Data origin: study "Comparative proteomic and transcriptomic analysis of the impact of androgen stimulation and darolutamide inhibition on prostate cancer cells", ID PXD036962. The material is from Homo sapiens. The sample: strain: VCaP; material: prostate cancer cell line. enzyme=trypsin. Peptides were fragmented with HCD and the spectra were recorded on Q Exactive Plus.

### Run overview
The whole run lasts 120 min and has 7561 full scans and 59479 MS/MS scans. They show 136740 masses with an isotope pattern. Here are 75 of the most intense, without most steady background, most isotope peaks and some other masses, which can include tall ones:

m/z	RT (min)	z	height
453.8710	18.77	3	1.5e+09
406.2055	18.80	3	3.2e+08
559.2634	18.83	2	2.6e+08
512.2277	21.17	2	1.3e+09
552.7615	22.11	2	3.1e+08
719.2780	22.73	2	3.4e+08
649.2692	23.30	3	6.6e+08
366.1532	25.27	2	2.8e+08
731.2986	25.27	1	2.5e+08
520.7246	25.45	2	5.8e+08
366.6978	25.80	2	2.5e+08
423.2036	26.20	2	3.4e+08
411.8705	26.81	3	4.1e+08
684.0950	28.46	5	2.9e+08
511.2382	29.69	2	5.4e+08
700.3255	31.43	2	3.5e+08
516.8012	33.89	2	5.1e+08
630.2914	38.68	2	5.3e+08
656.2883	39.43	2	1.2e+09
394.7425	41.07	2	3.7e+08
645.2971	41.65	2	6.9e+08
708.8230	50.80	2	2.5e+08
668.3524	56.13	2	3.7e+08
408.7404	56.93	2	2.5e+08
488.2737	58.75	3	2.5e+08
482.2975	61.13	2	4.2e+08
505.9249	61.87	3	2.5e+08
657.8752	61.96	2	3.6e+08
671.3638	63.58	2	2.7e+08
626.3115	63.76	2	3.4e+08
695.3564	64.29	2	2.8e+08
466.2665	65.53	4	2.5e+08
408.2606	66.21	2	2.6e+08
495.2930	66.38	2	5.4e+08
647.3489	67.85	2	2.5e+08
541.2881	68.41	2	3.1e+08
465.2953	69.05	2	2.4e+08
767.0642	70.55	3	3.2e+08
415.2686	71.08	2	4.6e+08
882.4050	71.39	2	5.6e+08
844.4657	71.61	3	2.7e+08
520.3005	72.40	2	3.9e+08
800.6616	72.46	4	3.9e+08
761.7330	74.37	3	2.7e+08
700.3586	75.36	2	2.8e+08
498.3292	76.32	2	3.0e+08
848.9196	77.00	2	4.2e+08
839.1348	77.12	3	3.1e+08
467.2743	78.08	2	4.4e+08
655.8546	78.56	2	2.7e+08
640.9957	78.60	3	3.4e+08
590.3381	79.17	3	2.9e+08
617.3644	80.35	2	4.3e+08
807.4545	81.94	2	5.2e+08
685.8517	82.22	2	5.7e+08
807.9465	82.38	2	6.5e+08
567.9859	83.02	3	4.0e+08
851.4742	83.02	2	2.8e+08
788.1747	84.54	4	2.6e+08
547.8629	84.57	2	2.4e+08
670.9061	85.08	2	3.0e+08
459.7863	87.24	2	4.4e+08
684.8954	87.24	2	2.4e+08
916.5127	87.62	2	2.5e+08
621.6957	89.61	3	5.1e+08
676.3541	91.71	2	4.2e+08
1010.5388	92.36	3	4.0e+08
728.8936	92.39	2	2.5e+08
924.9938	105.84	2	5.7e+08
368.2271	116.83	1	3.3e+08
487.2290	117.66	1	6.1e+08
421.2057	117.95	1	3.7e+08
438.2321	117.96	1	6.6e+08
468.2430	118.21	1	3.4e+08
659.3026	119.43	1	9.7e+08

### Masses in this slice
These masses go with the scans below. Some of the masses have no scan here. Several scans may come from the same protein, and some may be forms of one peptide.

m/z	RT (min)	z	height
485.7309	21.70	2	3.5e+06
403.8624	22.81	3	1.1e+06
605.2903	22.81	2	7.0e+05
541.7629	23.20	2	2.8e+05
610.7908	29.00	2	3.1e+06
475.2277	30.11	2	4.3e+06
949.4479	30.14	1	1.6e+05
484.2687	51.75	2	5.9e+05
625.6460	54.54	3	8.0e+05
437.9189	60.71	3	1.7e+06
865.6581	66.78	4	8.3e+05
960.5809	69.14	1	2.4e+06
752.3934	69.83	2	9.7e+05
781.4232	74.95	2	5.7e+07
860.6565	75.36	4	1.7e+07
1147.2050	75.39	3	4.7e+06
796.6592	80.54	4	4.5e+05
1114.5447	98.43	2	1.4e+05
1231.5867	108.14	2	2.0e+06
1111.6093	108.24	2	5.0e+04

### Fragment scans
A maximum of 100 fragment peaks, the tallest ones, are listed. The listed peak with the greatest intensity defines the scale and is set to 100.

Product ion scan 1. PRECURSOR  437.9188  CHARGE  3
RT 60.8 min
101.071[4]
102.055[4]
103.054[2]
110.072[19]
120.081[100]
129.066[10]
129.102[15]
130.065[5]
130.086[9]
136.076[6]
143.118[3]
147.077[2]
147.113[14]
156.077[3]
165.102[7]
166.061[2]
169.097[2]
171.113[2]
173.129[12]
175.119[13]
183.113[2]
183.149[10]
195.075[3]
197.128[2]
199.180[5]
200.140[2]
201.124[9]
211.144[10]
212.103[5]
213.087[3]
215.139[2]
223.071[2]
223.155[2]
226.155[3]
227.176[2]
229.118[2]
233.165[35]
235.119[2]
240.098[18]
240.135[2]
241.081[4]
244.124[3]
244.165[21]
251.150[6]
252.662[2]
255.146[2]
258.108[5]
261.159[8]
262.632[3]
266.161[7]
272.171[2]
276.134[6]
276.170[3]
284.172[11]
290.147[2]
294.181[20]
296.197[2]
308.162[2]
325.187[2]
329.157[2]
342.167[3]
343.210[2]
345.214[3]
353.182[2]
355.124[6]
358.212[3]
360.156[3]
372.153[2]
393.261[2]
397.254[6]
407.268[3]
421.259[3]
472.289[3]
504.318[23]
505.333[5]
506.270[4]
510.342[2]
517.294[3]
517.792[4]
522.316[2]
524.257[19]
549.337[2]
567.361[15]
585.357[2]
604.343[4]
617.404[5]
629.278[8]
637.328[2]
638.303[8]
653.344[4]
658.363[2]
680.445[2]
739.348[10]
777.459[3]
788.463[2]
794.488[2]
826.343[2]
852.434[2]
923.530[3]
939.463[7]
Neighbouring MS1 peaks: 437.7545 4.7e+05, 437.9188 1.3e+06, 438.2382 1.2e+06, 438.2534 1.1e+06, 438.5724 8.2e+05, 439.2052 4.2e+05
Ion assignments: 147.113 -> y1+ +K, 284.172 -> y2+ +H, 397.254 -> y3+ +L, 510.342 -> y4+ +L, 567.361 -> y5+ +G, 680.445 -> y6+ +L, 794.488 -> y7+ +N, 923.530 -> y8+ +E, 261.159 -> b2+ +LF, 129.102 -> y1-H2O+, 130.086 -> y1-NH3+, 266.161 -> y2-H2O+, 777.459 -> y7-NH3+, 517.294 -> y9-H2O++, 233.165 -> a2+, 372.153 -> int QEN, 101.071 -> immonium Q, 102.055 -> immonium E, 110.072 -> immonium H, 120.081 -> immonium F
Possible sequences:
- LFQENLGLLHK (99%)

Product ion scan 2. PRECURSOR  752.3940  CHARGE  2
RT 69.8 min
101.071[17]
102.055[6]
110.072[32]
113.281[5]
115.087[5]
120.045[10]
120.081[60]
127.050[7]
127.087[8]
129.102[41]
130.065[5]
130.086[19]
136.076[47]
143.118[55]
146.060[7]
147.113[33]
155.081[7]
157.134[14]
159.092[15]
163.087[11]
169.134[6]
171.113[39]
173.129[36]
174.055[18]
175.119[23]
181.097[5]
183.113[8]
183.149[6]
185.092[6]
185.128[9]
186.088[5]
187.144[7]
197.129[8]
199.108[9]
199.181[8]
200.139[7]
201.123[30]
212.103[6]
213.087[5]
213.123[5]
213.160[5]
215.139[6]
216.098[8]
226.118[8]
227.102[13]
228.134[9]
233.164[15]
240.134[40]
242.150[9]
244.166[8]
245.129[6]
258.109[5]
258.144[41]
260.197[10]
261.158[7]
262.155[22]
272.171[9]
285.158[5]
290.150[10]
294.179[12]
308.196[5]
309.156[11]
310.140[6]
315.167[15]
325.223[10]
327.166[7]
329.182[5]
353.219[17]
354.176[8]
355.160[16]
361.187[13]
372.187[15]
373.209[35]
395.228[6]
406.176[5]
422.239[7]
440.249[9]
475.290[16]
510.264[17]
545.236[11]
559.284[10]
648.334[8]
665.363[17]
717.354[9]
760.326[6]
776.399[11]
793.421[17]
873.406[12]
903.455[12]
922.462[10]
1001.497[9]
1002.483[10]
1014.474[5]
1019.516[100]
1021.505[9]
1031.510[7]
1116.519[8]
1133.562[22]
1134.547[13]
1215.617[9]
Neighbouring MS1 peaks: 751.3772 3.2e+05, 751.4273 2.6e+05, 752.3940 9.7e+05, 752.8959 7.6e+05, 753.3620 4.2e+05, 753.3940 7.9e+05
Ion assignments: 147.113 -> y1+ +K, 260.197 -> y2+ +L, 475.290 -> y4+ +SQ, 665.363 -> y5+ +W(kyn), 793.421 -> y6+ +Q, 922.462 -> y7+ +E, 1019.516 -> y8+ +P, 510.264 -> y8++, 1133.562 -> y9+ +N, 171.113 -> b2+ +GI, 258.144 -> b3+ +S, 129.102 -> y1-H2O+, 130.086 -> y1-NH3+, 648.334 -> y5-NH3+, 776.399 -> y6-NH3+, 1001.497 -> y8-H2O+, 1002.483 -> y8-NH3+, 240.134 -> b3-H2O+, 353.219 -> b4-H2O+, 143.118 -> a2+, 315.167 -> int SLN, 329.182 -> int SQL, 355.160 -> int PEQ, 545.236 -> int PEQW(kyn), 760.326 -> int PEQW(kyn)SQ, 101.071 -> immonium Q, 102.055 -> immonium E, 159.092 -> immonium W
Possible sequences:
- GISLNPEQW(kyn)SQLK (90%)

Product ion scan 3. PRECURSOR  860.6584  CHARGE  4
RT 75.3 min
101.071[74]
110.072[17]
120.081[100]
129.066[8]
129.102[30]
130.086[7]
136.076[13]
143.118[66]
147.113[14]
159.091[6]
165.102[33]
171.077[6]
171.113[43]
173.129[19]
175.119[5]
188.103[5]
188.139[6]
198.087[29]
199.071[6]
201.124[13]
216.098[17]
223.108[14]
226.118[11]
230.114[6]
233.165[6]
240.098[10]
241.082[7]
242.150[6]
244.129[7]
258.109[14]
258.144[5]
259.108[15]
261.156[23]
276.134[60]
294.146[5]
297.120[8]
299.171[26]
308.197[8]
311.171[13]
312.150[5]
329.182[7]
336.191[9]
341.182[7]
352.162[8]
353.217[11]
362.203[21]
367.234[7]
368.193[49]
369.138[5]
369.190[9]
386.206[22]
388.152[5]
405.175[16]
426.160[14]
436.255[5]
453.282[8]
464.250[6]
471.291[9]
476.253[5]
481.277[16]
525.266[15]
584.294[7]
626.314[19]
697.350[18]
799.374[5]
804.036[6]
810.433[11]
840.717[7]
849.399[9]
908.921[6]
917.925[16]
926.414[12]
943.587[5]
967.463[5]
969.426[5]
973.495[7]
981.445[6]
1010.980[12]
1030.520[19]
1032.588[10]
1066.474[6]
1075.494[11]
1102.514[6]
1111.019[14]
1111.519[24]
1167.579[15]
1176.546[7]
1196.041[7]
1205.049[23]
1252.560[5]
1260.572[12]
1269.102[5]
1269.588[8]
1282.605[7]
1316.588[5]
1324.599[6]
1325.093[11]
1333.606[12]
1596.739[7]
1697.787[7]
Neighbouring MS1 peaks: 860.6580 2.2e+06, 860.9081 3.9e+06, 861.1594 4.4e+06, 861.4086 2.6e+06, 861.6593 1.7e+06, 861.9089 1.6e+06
Ion assignments: 147.113 -> y1+ +K, 261.156 -> y2+ +N, 362.203 -> y3+ +T, 525.266 -> y4+ +Y, 626.314 -> y5+ +T, 697.350 -> y6+ +A, 810.433 -> y7+ +L, 973.495 -> y8+ +Y, 1030.520 -> y9+ +G, 1167.579 -> y10+ +H, 584.294 -> y10++, 1282.605 -> y11+ +D, 1596.739 -> y13+ +WQ, 1697.787 -> y14+ +T, 849.399 -> y14++, 917.925 -> y15++ +H, 967.463 -> y16++ +V, 1010.980 -> y17++ +S, 1075.494 -> y18++ +E, 1111.019 -> y19++ +A, 1176.546 -> y20++ +M, 1205.049 -> y21++ +G, 1333.606 -> y23++ +EQ, 171.113 -> b2+ +GL, 299.171 -> b3+ +Q, 386.206 -> b4+ +S, 804.036 -> b21+++, 129.102 -> y1-H2O+, 130.086 -> y1-NH3+, 244.129 -> y2-NH3+, 908.921 -> y15-H2O++, 1102.514 -> y19-NH3++, 1196.041 -> y21-H2O++, 1260.572 -> y22-NH3++, 1324.599 -> y23-H2O++, 1325.093 -> y23-NH3++, 368.193 -> b4-H2O+, 481.277 -> b5-H2O+, 143.118 -> a2+, 173.129 -> int SI-CO, 188.103 -> int QS-CO, 198.087 -> int QS-H2O, 201.124 -> int SI, 216.098 -> int QS, 230.114 -> int QE-CO, 240.098 -> int QE-H2O, 242.150 -> int LQ, 258.109 -> int QE, 276.134 -> int FQ, 311.171 -> int LQS-H2O, 329.182 -> int LQS, 405.175 -> int FQE, 476.253 -> int QSIF, 101.071 -> immonium Q, 110.072 -> immonium H, 120.081 -> immonium F, 136.076 -> immonium Y, 159.091 -> immonium W, 1111.519 -> y19++ M+1
Possible sequences:
- GLQSIFQEQGMAESVHTWQDHGYLATYTNK (99%)

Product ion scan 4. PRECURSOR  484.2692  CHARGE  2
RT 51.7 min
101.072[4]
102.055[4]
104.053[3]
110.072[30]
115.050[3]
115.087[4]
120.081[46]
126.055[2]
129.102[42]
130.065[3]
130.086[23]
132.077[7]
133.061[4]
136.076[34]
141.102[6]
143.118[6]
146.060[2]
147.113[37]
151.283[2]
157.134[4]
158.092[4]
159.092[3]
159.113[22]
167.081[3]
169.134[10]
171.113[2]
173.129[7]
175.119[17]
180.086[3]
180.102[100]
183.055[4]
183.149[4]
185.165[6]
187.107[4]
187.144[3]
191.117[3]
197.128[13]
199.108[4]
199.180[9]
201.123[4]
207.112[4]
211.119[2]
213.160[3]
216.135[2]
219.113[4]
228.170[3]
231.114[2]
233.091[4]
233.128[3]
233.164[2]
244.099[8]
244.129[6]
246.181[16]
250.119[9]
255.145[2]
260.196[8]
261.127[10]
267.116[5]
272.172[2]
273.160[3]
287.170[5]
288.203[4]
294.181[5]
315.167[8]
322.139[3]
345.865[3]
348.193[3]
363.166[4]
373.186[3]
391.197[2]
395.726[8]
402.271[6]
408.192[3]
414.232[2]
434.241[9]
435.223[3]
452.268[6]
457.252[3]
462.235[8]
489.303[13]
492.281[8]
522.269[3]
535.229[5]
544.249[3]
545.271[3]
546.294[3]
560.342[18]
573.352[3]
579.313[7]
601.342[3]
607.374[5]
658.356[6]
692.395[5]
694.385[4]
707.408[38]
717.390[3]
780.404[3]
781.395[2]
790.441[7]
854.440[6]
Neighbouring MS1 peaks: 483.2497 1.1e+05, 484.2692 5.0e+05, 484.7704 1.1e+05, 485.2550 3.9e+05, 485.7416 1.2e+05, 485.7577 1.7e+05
Ion assignments: 147.113 -> y1+ +K, 246.181 -> y2+ +V, 402.271 -> y4+ +GV, 489.303 -> y5+ +S, 560.342 -> y6+ +A, 707.408 -> y7+ +F, 854.440 -> y8+ +M(ox), 261.127 -> b2+ +LM(ox), 408.192 -> b3+ +F, 129.102 -> y1-H2O+, 130.086 -> y1-NH3+, 228.170 -> y2-H2O+, 790.441 -> y8-CH4SO+, 197.128 -> b2-CH4SO+, 658.356 -> b7-CH4SO+, 452.268 -> parent-CH4SO++, 244.129 -> int SGV, 315.167 -> int ASGV, 363.166 -> int FASG, 104.053 -> immonium M, 120.081 -> immonium F
Possible sequences:
- LM(ox)FASGVVK (99%)
Probable second peptide in the scan: NYLSPTFK, charge 2, m/z 485.25; its peaks: 294.181 -> y2+, 391.197 -> b3+, 492.281 -> y4+, 579.313 -> y5+, 692.395 -> y6+

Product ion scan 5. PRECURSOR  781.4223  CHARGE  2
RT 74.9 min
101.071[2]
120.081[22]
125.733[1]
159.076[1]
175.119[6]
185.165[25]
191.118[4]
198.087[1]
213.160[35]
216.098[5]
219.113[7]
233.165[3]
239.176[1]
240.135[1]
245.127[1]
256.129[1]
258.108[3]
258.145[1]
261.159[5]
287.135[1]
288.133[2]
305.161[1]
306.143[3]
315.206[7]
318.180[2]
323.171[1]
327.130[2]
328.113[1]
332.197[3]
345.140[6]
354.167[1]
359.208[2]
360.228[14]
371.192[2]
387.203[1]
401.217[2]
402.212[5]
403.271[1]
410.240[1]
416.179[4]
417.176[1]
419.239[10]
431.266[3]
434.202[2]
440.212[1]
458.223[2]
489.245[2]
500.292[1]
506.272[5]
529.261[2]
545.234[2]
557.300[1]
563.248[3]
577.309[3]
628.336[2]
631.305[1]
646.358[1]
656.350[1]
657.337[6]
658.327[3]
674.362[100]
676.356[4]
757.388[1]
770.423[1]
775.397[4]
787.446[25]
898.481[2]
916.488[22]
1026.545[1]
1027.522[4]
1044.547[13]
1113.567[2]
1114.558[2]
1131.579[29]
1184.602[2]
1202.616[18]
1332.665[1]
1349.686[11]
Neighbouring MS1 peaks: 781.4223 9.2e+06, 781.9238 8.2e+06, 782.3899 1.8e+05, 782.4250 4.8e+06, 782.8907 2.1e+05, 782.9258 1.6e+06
Ion assignments: 175.119 -> y1+ +R, 419.239 -> y3+ +PF, 506.272 -> y4+ +S, 577.309 -> y5+ +A, 674.362 -> y6+ +P, 787.446 -> y7+ +I, 916.488 -> y8+ +E, 1044.547 -> y9+ +Q, 1131.579 -> y10+ +S, 1202.616 -> y11+ +A, 1349.686 -> y12+ +F, 213.160 -> b2+ +VL, 360.228 -> b3+ +F, 431.266 -> b4+ +A, 646.358 -> b6+ +SQ, 775.397 -> b7+ +E, 305.161 -> y2-NH3+, 402.212 -> y3-NH3+, 489.245 -> y4-NH3+, 656.350 -> y6-H2O+, 657.337 -> y6-NH3+, 770.423 -> y7-NH3+, 898.481 -> y8-H2O+, 1026.545 -> y9-H2O+, 1027.522 -> y9-NH3+, 1113.567 -> y10-H2O+, 1114.558 -> y10-NH3+, 1184.602 -> y11-H2O+, 1332.665 -> y12-NH3+, 757.388 -> b7-H2O+, 185.165 -> a2+, 403.271 -> a4+, 159.076 -> int AS, 191.118 -> int FA-CO, 198.087 -> int SQ-H2O, 216.098 -> int SQ, 219.113 -> int FA, 233.165 -> int LF-CO, 245.127 -> int PF, 256.129 -> int PAS, 258.108 -> int QE, 261.159 -> int LF, 287.135 -> int ASQ, 288.133 -> int FAS-H2O, 306.143 -> int FAS, 327.130 -> int SQE-H2O, 332.197 -> int LFA, 345.140 -> int SQE, 371.192 -> int QEI, 416.179 -> int ASQE, 434.202 -> int FASQ, 458.223 -> int SQEI, 101.071 -> immonium Q, 120.081 -> immonium F
Possible sequences:
- VLFASQEIPASPFR (99%)

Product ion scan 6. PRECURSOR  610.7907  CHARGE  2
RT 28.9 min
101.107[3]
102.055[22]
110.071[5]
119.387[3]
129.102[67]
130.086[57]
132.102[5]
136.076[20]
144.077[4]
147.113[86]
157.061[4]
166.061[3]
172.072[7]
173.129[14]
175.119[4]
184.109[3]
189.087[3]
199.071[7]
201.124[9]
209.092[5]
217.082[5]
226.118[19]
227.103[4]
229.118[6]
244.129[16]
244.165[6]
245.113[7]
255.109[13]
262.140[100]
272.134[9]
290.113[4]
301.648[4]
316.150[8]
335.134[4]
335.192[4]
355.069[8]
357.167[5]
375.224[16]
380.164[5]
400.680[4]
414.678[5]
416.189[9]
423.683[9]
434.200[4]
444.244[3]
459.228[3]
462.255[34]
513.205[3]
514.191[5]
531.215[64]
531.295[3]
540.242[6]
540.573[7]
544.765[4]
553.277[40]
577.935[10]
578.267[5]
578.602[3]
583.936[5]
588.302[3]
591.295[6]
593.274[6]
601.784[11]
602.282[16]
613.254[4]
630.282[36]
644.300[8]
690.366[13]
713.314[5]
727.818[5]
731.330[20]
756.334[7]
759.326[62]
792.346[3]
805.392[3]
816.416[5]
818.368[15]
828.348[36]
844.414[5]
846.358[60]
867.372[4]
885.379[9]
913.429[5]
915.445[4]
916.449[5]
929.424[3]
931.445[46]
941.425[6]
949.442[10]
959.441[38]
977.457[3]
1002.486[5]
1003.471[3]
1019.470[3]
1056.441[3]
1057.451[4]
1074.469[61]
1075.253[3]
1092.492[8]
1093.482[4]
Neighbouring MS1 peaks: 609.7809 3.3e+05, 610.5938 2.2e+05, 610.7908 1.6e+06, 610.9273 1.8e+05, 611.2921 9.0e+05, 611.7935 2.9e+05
Ion assignments: 147.113 -> y1+ +K, 262.140 -> y2+ +D, 375.224 -> y3+ +L, 462.255 -> y4+ +S, 591.295 -> y5+ +E, 690.366 -> y6+ +V, 805.392 -> y7+ +D, 949.442 -> y9+ +GS, 553.277 -> y10++ +R, 272.134 -> b2+ +DR, 416.189 -> b4+ +GS, 531.215 -> b5+ +D, 630.282 -> b6+ +V, 759.326 -> b7+ +E, 380.164 -> b7++, 846.358 -> b8+ +S, 423.683 -> b8++, 959.441 -> b9+ +L, 1074.469 -> b10+ +D, 129.102 -> y1-H2O+, 130.086 -> y1-NH3+, 244.129 -> y2-H2O+, 245.113 -> y2-NH3+, 444.244 -> y4-H2O+, 544.765 -> y10-NH3++, 255.109 -> b2-NH3+, 513.205 -> b5-H2O+, 514.191 -> b5-NH3+, 613.254 -> b6-NH3+, 828.348 -> b8-H2O+, 414.678 -> b8-H2O++, 941.425 -> b9-H2O+, 1057.451 -> b10-NH3+, 731.330 -> a7+, 818.368 -> a8+, 931.445 -> a9+, 601.784 -> parent-H2O++, 602.282 -> parent-NH3++, 173.129 -> int SL-CO, 189.087 -> int ES-CO, 199.071 -> int ES-H2O, 201.124 -> int SL, 217.082 -> int ES, 229.118 -> int VE, 316.150 -> int VES, 101.107 -> immonium K, 102.055 -> immonium E
Possible sequences:
- DRGSDVESLDK (99%)

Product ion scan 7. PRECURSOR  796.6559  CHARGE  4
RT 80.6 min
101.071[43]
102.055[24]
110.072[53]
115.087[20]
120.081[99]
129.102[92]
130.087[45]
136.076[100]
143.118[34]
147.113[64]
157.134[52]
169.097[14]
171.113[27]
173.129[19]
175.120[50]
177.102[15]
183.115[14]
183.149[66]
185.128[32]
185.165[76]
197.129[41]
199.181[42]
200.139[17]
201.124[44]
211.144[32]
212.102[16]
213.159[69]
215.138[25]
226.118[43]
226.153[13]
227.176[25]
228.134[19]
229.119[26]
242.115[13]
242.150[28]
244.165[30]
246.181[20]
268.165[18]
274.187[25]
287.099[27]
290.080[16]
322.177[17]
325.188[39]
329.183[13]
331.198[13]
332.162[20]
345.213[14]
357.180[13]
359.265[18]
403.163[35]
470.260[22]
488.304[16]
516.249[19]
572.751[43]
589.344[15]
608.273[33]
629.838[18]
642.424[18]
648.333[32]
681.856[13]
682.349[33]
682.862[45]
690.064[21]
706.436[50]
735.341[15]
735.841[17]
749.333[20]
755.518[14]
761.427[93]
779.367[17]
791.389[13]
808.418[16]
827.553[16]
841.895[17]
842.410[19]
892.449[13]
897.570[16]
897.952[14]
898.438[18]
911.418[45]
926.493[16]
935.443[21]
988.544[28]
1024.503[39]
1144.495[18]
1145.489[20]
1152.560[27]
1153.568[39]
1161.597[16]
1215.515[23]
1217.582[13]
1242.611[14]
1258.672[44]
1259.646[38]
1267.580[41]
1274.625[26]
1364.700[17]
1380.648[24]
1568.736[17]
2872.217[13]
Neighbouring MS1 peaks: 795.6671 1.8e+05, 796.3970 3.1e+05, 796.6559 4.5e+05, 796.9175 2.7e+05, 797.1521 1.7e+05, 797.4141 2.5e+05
Ion assignments: 147.113 -> y1+ +K, 246.181 -> y2+ +V, 359.265 -> y3+ +I, 488.304 -> y4+ +E, 648.333 -> y5+ +C(cam), 761.427 -> y6+ +L, 988.544 -> y9+ +GGI, 1274.625 -> y13+, 185.128 -> b2+ +AI, 332.162 -> b3+ +M(ox), 735.341 -> b14++, 1568.736 -> b15+ +V, 897.952 -> b17++ +LI, 129.102 -> y1-H2O+, 130.087 -> y1-NH3+, 268.165 -> b3-CH4SO+, 325.188 -> b4-CH4SO+, 157.134 -> a2+, 228.134 -> int LGG, 287.099 -> int GGGD, 403.163 -> int LC(cam)E, 516.249 -> int ILC(cam)E, 102.055 -> immonium E, 136.076 -> immonium Y, 735.841 -> b14++ M+1
Possible sequences:
- AIM(ox)GSGKEDYTGKDVLILGGGDGGILC(cam)EIVK picked at isotope +2 (90%)

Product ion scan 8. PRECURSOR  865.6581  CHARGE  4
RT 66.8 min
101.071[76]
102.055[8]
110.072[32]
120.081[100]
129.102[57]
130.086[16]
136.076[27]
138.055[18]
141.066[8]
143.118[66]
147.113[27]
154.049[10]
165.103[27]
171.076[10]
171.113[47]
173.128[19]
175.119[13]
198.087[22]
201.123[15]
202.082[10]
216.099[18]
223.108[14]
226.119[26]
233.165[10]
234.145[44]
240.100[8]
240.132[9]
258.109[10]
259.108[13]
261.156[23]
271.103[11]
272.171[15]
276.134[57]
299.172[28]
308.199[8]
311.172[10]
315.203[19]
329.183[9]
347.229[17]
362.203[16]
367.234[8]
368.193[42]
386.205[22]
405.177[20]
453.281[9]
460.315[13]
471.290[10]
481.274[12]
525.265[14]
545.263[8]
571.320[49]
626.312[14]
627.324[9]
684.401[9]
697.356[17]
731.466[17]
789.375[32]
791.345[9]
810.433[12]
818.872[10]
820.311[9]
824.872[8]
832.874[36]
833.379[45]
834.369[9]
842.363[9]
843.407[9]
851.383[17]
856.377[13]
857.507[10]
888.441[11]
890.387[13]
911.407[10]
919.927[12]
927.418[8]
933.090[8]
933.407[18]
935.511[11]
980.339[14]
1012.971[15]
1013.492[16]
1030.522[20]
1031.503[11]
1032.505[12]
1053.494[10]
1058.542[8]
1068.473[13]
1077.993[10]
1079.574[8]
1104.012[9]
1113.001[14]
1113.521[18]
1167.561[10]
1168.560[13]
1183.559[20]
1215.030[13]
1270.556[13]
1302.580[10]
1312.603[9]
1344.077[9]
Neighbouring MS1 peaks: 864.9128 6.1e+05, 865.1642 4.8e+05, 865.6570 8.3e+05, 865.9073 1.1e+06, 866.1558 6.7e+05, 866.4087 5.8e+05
Relative to scan 3, this peptide measures about 20.00 Da heavier. The peaks in common include scan 3's y2+, y3+, y4+, y5+, y6+, y7+, y9+ and y10+. Shifted by that mass, divided by the ion's charge: that scan's y21++ to 1215.030.
Ion assignments: 147.113 -> y1+ +K, 261.156 -> y2+ +N, 362.203 -> y3+ +T, 525.265 -> y4+ +Y, 626.312 -> y5+ +T, 697.356 -> y6+ +A, 810.433 -> y7+ +L, 1030.522 -> y9+ +GY, 1167.561 -> y10+ +H, 851.383 -> y14++, 919.927 -> y15++ +H, 1012.971 -> y17++ +SV, 1113.001 -> y19++ +AE, 791.345 -> y20+++ +M(ox), 1215.030 -> y21++ +G, 171.113 -> b2+ +GL, 299.172 -> b3+ +Q, 386.205 -> b4+ +S, 1031.503 -> b9+, 129.102 -> y1-H2O+, 130.086 -> y1-NH3+, 911.407 -> y15-NH3++, 1068.473 -> y18-H2O++, 1104.012 -> y19-H2O++, 1270.556 -> y22-NH3++, 368.193 -> b4-H2O+, 481.274 -> b5-H2O+, 1013.492 -> b9-H2O+, 143.118 -> a2+, 311.172 -> int LQS-H2O, 329.183 -> int LQS, 405.177 -> int FQE, 101.071 -> immonium Q, 102.055 -> immonium E, 110.072 -> immonium H, 120.081 -> immonium F, 136.076 -> immonium Y, 1032.505 -> b9+ M+1, 1168.560 -> y10+ M+1
Possible sequences:
- GLQSIFQEQGM(ox)AESVHTW(kyn)QDHGYLATYTNK (85%)

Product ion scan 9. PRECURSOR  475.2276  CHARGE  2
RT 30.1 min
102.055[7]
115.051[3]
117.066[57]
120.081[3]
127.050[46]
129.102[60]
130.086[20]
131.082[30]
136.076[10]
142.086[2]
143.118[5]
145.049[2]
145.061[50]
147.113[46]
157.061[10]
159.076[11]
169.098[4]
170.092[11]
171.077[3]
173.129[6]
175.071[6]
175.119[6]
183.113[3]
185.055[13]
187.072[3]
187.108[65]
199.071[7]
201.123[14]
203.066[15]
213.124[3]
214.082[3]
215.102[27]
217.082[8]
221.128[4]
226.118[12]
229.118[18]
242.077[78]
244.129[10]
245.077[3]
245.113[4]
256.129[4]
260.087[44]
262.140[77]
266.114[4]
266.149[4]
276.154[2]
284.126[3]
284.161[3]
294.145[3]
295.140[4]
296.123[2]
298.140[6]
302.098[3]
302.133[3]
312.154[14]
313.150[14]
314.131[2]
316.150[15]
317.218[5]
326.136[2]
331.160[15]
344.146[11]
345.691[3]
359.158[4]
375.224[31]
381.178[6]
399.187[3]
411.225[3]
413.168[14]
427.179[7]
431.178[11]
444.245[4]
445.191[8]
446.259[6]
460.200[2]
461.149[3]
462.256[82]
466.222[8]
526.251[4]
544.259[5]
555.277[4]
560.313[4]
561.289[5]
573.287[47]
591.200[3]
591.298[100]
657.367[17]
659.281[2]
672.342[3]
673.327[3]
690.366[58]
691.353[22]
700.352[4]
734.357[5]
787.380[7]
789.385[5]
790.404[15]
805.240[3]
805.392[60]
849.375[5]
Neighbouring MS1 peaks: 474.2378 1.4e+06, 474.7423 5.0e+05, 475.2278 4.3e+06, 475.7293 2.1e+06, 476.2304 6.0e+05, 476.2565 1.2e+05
Compared with scan 6, this peptide measures about 271.13 Da lighter. The peaks in common include scan 6's y1+, y2+, y3+, y4+, y5+, y6+ and y7+. Shifted by that mass: that scan's b4+ to 145.061 (b2+ here), b5+ to 260.087 (b3+ here), b6+ to 359.158 (b4+ here).
Ion assignments: 147.113 -> y1+ +K, 262.140 -> y2+ +D, 375.224 -> y3+ +L, 462.256 -> y4+ +S, 591.298 -> y5+ +E, 690.366 -> y6+ +V, 345.691 -> y6++, 805.392 -> y7+ +D, 145.061 -> b2+ +GS, 260.087 -> b3+ +D, 359.158 -> b4+ +V, 129.102 -> y1-H2O+, 130.086 -> y1-NH3+, 244.129 -> y2-H2O+, 245.113 -> y2-NH3+, 444.245 -> y4-H2O+, 573.287 -> y5-H2O+, 787.380 -> y7-H2O+, 127.050 -> b2-H2O+, 242.077 -> b3-H2O+, 117.066 -> a2+, 331.160 -> a4+, 466.222 -> parent-H2O++, 173.129 -> int SL-CO, 175.071 -> int SD-CO, 183.113 -> int SL-H2O, 185.055 -> int SD-H2O, 187.108 -> int DV-CO, 199.071 -> int ES-H2O, 201.123 -> int SL, 203.066 -> int SD, 215.102 -> int DV, 217.082 -> int ES, 229.118 -> int VE, 284.126 -> int SDV-H2O, 298.140 -> int VES-H2O, 302.133 -> int SDV, 316.150 -> int VES, 326.136 -> int DVE-H2O, 344.146 -> int DVE, 431.178 -> int SDVE, 445.191 -> int ESLD, 102.055 -> immonium E
Possible sequences:
- GSDVESLDK (99%)

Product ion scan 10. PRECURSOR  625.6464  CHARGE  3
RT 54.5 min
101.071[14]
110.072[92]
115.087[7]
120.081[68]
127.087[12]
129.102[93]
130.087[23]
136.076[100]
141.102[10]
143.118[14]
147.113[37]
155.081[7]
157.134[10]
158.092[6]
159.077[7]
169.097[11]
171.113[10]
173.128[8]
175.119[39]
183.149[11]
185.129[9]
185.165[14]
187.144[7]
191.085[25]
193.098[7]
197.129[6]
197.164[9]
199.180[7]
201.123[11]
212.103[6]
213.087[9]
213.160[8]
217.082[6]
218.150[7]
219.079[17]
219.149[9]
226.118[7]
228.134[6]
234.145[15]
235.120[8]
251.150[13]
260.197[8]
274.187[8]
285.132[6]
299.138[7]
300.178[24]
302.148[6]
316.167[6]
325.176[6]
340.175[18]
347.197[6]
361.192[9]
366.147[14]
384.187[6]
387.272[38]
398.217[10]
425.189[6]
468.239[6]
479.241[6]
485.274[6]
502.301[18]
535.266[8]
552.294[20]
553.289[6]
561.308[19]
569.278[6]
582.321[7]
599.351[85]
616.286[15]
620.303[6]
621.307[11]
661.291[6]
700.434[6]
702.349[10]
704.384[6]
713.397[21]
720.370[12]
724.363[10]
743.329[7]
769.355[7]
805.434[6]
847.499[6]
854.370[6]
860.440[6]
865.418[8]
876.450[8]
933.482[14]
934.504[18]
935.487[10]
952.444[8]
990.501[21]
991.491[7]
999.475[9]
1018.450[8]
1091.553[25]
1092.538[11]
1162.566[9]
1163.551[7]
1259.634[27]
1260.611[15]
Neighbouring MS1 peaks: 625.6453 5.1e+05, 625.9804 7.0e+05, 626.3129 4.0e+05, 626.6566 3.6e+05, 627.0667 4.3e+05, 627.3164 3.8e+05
Ion assignments: 175.119 -> y1+ +R, 274.187 -> y2+ +V, 387.272 -> y3+ +L, 502.301 -> y4+ +D, 599.351 -> y5+ +P, 300.178 -> y5++, 713.397 -> y6+ +N, 876.450 -> y7+ +Y, 933.482 -> y8+ +G, 990.501 -> y9+ +G, 1091.553 -> y10+ +T, 1162.566 -> y11+ +A, 1259.634 -> y12+ +P, 219.079 -> b2+ +M(ox)A, 366.147 -> b3+ +F, 479.241 -> b4+ +I, 616.286 -> b5+ +H, 999.475 -> b10+, 158.092 -> y1-NH3+, 485.274 -> y4-NH3+, 582.321 -> y5-NH3+, 621.307 -> y12-H2O++, 155.081 -> b2-CH4SO+, 302.148 -> b3-CH4SO+, 552.294 -> b5-CH4SO+, 191.085 -> a2+, 141.102 -> int PA-CO, 159.077 -> int TG, 169.097 -> int PA, 185.165 -> int LV-CO, 212.103 -> int NP, 213.087 -> int PD, 213.160 -> int LV, 235.120 -> int HP, 251.150 -> int IH, 384.187 -> int PATGG, 398.217 -> int FIH, 110.072 -> immonium H, 120.081 -> immonium F, 136.076 -> immonium Y
Possible sequences:
- M(ox)AFIHPATGGYNPDLVR (99%)

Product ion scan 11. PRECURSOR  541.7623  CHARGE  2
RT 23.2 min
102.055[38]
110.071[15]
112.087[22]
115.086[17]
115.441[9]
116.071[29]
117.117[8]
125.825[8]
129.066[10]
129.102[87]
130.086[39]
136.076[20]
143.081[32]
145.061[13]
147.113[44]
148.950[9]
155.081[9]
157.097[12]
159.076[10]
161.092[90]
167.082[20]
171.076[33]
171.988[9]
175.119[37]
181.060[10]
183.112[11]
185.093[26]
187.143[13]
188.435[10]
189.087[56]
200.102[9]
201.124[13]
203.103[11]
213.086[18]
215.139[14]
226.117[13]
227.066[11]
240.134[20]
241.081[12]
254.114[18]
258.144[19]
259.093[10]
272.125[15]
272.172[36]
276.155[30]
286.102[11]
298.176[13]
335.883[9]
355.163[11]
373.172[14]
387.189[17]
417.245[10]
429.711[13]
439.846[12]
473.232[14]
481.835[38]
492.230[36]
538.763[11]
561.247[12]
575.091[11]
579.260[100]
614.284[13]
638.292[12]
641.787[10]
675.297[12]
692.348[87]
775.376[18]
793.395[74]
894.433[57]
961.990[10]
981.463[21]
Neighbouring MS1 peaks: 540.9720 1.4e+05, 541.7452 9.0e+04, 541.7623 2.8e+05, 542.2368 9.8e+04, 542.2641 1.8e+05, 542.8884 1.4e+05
Ion assignments: 147.113 -> y1+ +K, 276.155 -> y2+ +E, 492.230 -> y4+ +SE, 579.260 -> y5+ +S, 692.348 -> y6+ +L, 793.395 -> y7+ +T, 894.433 -> y8+ +T, 189.087 -> b2+ +TS, 129.102 -> y1-H2O+, 130.086 -> y1-NH3+, 258.144 -> y2-H2O+, 387.189 -> y3-H2O+, 561.247 -> y5-H2O+, 775.376 -> y7-H2O+, 171.076 -> b2-H2O+, 272.125 -> b3-H2O+, 373.172 -> b4-H2O+, 161.092 -> a2+, 183.112 -> int LS-H2O, 185.093 -> int TT-H2O, 187.143 -> int TL-CO, 201.124 -> int LS, 203.103 -> int TT, 215.139 -> int TL, 241.081 -> int EE-H2O, 259.093 -> int EE, 102.055 -> immonium E
Possible sequences:
- TSTTLSSEEK (99%)

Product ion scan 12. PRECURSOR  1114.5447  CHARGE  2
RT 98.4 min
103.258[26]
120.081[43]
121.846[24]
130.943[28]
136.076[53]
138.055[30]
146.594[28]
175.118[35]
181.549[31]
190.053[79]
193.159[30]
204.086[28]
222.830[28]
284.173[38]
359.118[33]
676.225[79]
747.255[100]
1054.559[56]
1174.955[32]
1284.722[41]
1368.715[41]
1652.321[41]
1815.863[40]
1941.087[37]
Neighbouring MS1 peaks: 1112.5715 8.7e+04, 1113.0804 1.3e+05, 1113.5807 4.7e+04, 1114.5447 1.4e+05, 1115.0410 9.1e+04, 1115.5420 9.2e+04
Ion assignments: 284.173 -> y2+ +HK, 1054.559 -> y9+, 1368.715 -> y12+ +NSI, 190.053 -> b1+ +(ac)-M(ox), 676.225 -> b5+, 747.255 -> b6+ +A, 359.118 -> int DDQ
Possible sequences:
- (ac)-M(ox)DDQQALNSIMQDLAVLHK (90%)

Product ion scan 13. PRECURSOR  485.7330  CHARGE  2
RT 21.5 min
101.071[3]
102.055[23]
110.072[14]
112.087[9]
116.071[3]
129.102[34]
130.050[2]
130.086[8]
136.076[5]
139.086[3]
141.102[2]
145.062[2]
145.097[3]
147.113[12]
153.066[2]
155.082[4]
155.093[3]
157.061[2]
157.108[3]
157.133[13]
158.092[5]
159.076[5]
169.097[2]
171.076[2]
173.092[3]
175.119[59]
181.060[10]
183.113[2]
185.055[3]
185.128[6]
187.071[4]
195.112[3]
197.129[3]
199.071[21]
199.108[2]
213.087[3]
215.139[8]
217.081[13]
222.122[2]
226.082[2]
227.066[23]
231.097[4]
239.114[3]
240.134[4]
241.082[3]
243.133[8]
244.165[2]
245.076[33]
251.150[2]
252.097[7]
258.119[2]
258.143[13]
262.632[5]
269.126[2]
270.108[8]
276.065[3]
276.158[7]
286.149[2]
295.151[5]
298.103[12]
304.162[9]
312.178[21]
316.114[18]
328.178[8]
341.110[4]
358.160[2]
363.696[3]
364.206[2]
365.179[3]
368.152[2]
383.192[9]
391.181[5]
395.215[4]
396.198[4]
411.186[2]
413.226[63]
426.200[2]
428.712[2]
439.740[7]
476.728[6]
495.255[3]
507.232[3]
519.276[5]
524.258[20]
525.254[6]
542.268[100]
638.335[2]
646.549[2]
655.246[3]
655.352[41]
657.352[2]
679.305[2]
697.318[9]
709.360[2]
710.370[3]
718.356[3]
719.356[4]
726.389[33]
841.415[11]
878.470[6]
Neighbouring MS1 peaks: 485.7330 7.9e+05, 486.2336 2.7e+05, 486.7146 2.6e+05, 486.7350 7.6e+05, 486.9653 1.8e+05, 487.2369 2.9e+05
Ion assignments: 175.119 -> y1+ +R, 312.178 -> y2+ +H, 413.226 -> y3+ +T, 542.268 -> y4+ +E, 655.352 -> y5+ +L, 328.178 -> y5++, 726.389 -> y6+ +A, 363.696 -> y6++, 841.415 -> y7+ +D, 245.076 -> b2+ +ED, 316.114 -> b3+ +A, 157.108 -> y1-H2O+, 158.092 -> y1-NH3+, 295.151 -> y2-NH3+, 395.215 -> y3-H2O+, 396.198 -> y3-NH3+, 524.258 -> y4-H2O+, 262.632 -> y4-H2O++, 709.360 -> y6-NH3+, 227.066 -> b2-H2O+, 298.103 -> b3-H2O+, 411.186 -> b4-H2O+, 102.055 -> a1+, 217.081 -> a2+, 476.728 -> parent-H2O++, 157.133 -> int AL-CO, 159.076 -> int DA-CO, 185.128 -> int AL, 187.071 -> int DA, 213.087 -> int ET-H2O, 215.139 -> int LE-CO, 231.097 -> int ET, 239.114 -> int TH, 243.133 -> int LE, 110.072 -> immonium H, 112.087 -> immonium R-NH3
Possible sequences:
- EDALETHR (99%)

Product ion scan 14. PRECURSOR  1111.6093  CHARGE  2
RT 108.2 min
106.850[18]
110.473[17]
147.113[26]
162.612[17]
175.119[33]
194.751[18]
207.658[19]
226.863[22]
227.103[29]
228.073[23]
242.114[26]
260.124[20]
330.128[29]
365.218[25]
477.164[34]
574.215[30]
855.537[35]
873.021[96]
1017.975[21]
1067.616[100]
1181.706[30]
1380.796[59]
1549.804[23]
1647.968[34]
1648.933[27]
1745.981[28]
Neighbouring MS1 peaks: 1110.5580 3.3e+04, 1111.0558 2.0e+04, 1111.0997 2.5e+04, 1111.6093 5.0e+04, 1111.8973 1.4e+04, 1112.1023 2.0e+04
Ion assignments: 175.119 -> y1+ +R, 855.537 -> y7+, 1067.616 -> y9+ +PD, 1647.968 -> y15+, 873.021 -> y16++ +P, 330.128 -> b3+ +VDD, 477.164 -> b4+ +M(ox), 574.215 -> b5+ +P, 365.218 -> int PPGI
Possible sequences:
- VDDM(ox)PPGISLLPDNILQVLR picked at isotope +1 (90%)

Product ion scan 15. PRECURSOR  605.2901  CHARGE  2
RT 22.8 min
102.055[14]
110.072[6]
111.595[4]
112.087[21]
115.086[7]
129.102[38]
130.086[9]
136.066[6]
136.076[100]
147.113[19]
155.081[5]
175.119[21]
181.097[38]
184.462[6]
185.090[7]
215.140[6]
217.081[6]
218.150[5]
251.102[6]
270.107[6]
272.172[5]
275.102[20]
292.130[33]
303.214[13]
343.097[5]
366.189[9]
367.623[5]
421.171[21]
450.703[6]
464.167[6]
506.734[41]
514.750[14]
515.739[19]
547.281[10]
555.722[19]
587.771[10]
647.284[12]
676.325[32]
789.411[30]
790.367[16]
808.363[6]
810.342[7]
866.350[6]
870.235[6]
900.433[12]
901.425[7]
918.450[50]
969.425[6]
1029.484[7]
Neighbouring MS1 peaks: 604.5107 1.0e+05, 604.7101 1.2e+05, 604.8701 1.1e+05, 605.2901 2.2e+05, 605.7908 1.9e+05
Ion assignments: 147.113 -> y1+ +K, 303.214 -> y2+ +R, 547.281 -> y4+ +ED, 676.325 -> y5+ +E, 789.411 -> y6+ +I, 918.450 -> y7+ +E, 292.130 -> b2+ +YQ, 421.171 -> b3+ +E, 129.102 -> y1-H2O+, 130.086 -> y1-NH3+, 900.433 -> y7-H2O+, 901.425 -> y7-NH3+, 1029.484 -> y8-NH3+, 514.750 -> y8-H2O++, 275.102 -> b2-NH3+, 102.055 -> immonium E, 112.087 -> immonium R-NH3, 136.076 -> immonium Y
Possible sequences:
- YQEIEEDRK (99%)

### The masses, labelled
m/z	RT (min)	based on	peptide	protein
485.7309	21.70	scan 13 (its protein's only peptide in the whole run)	EDALETHR	ZBTB16 (rests on one peptide)
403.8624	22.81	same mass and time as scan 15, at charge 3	YQEIEEDRK	CCDC9
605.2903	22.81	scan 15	YQEIEEDRK	CCDC9
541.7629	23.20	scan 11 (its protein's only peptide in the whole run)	TSTTLSSEEK	NSD2 (rests on one peptide)
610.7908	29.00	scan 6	DRGSDVESLDK	YME1L1
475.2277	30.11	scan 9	GSDVESLDK	YME1L1
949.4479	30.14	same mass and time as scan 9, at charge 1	GSDVESLDK	YME1L1
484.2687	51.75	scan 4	LM(ox)FASGVVK	LMF2
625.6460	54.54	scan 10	M(ox)AFIHPATGGYNPDLVR	FLNB
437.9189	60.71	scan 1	LFQENLGLLHK	PLEKHM2
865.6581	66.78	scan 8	GLQSIFQEQGM(ox)AESVHTW(kyn)QDHGYLATYTNK	SMS
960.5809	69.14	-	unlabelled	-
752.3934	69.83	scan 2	GISLNPEQW(kyn)SQLK	SUB1
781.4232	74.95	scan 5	VLFASQEIPASPFR	FLNB
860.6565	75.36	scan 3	GLQSIFQEQGMAESVHTWQDHGYLATYTNK	SMS
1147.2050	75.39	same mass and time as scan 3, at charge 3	GLQSIFQEQGMAESVHTWQDHGYLATYTNK	SMS
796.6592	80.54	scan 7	AIM(ox)GSGKEDYTGKDVLILGGGDGGILC(cam)EIVK picked at isotope +2	SMS
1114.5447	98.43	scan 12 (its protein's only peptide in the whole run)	(ac)-M(ox)DDQQALNSIMQDLAVLHK	MAP3K2 (rests on one peptide)
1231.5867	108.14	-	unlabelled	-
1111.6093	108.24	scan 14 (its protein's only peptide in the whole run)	VDDM(ox)PPGISLLPDNILQVLR picked at isotope +1	NBEAL1 (rests on one peptide)

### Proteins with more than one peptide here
- Scans 3, 7 and 8: 2 peptides of Spermine synthase (SMS, P52788). These scans cover residues 25-54 and 180-210 of its 366 residues.
- Scans 5 and 10: 2 peptides of Filamin-B (FLNB, O75369). These scans cover residues 633-649 and 823-836 of its 2602 residues.
- Scans 6 and 9: 2 peptides of ATP-dependent zinc metalloprotease YME1L1 (YME1L1, Q96TA2). These scans cover residues 243-253 of its 773 residues.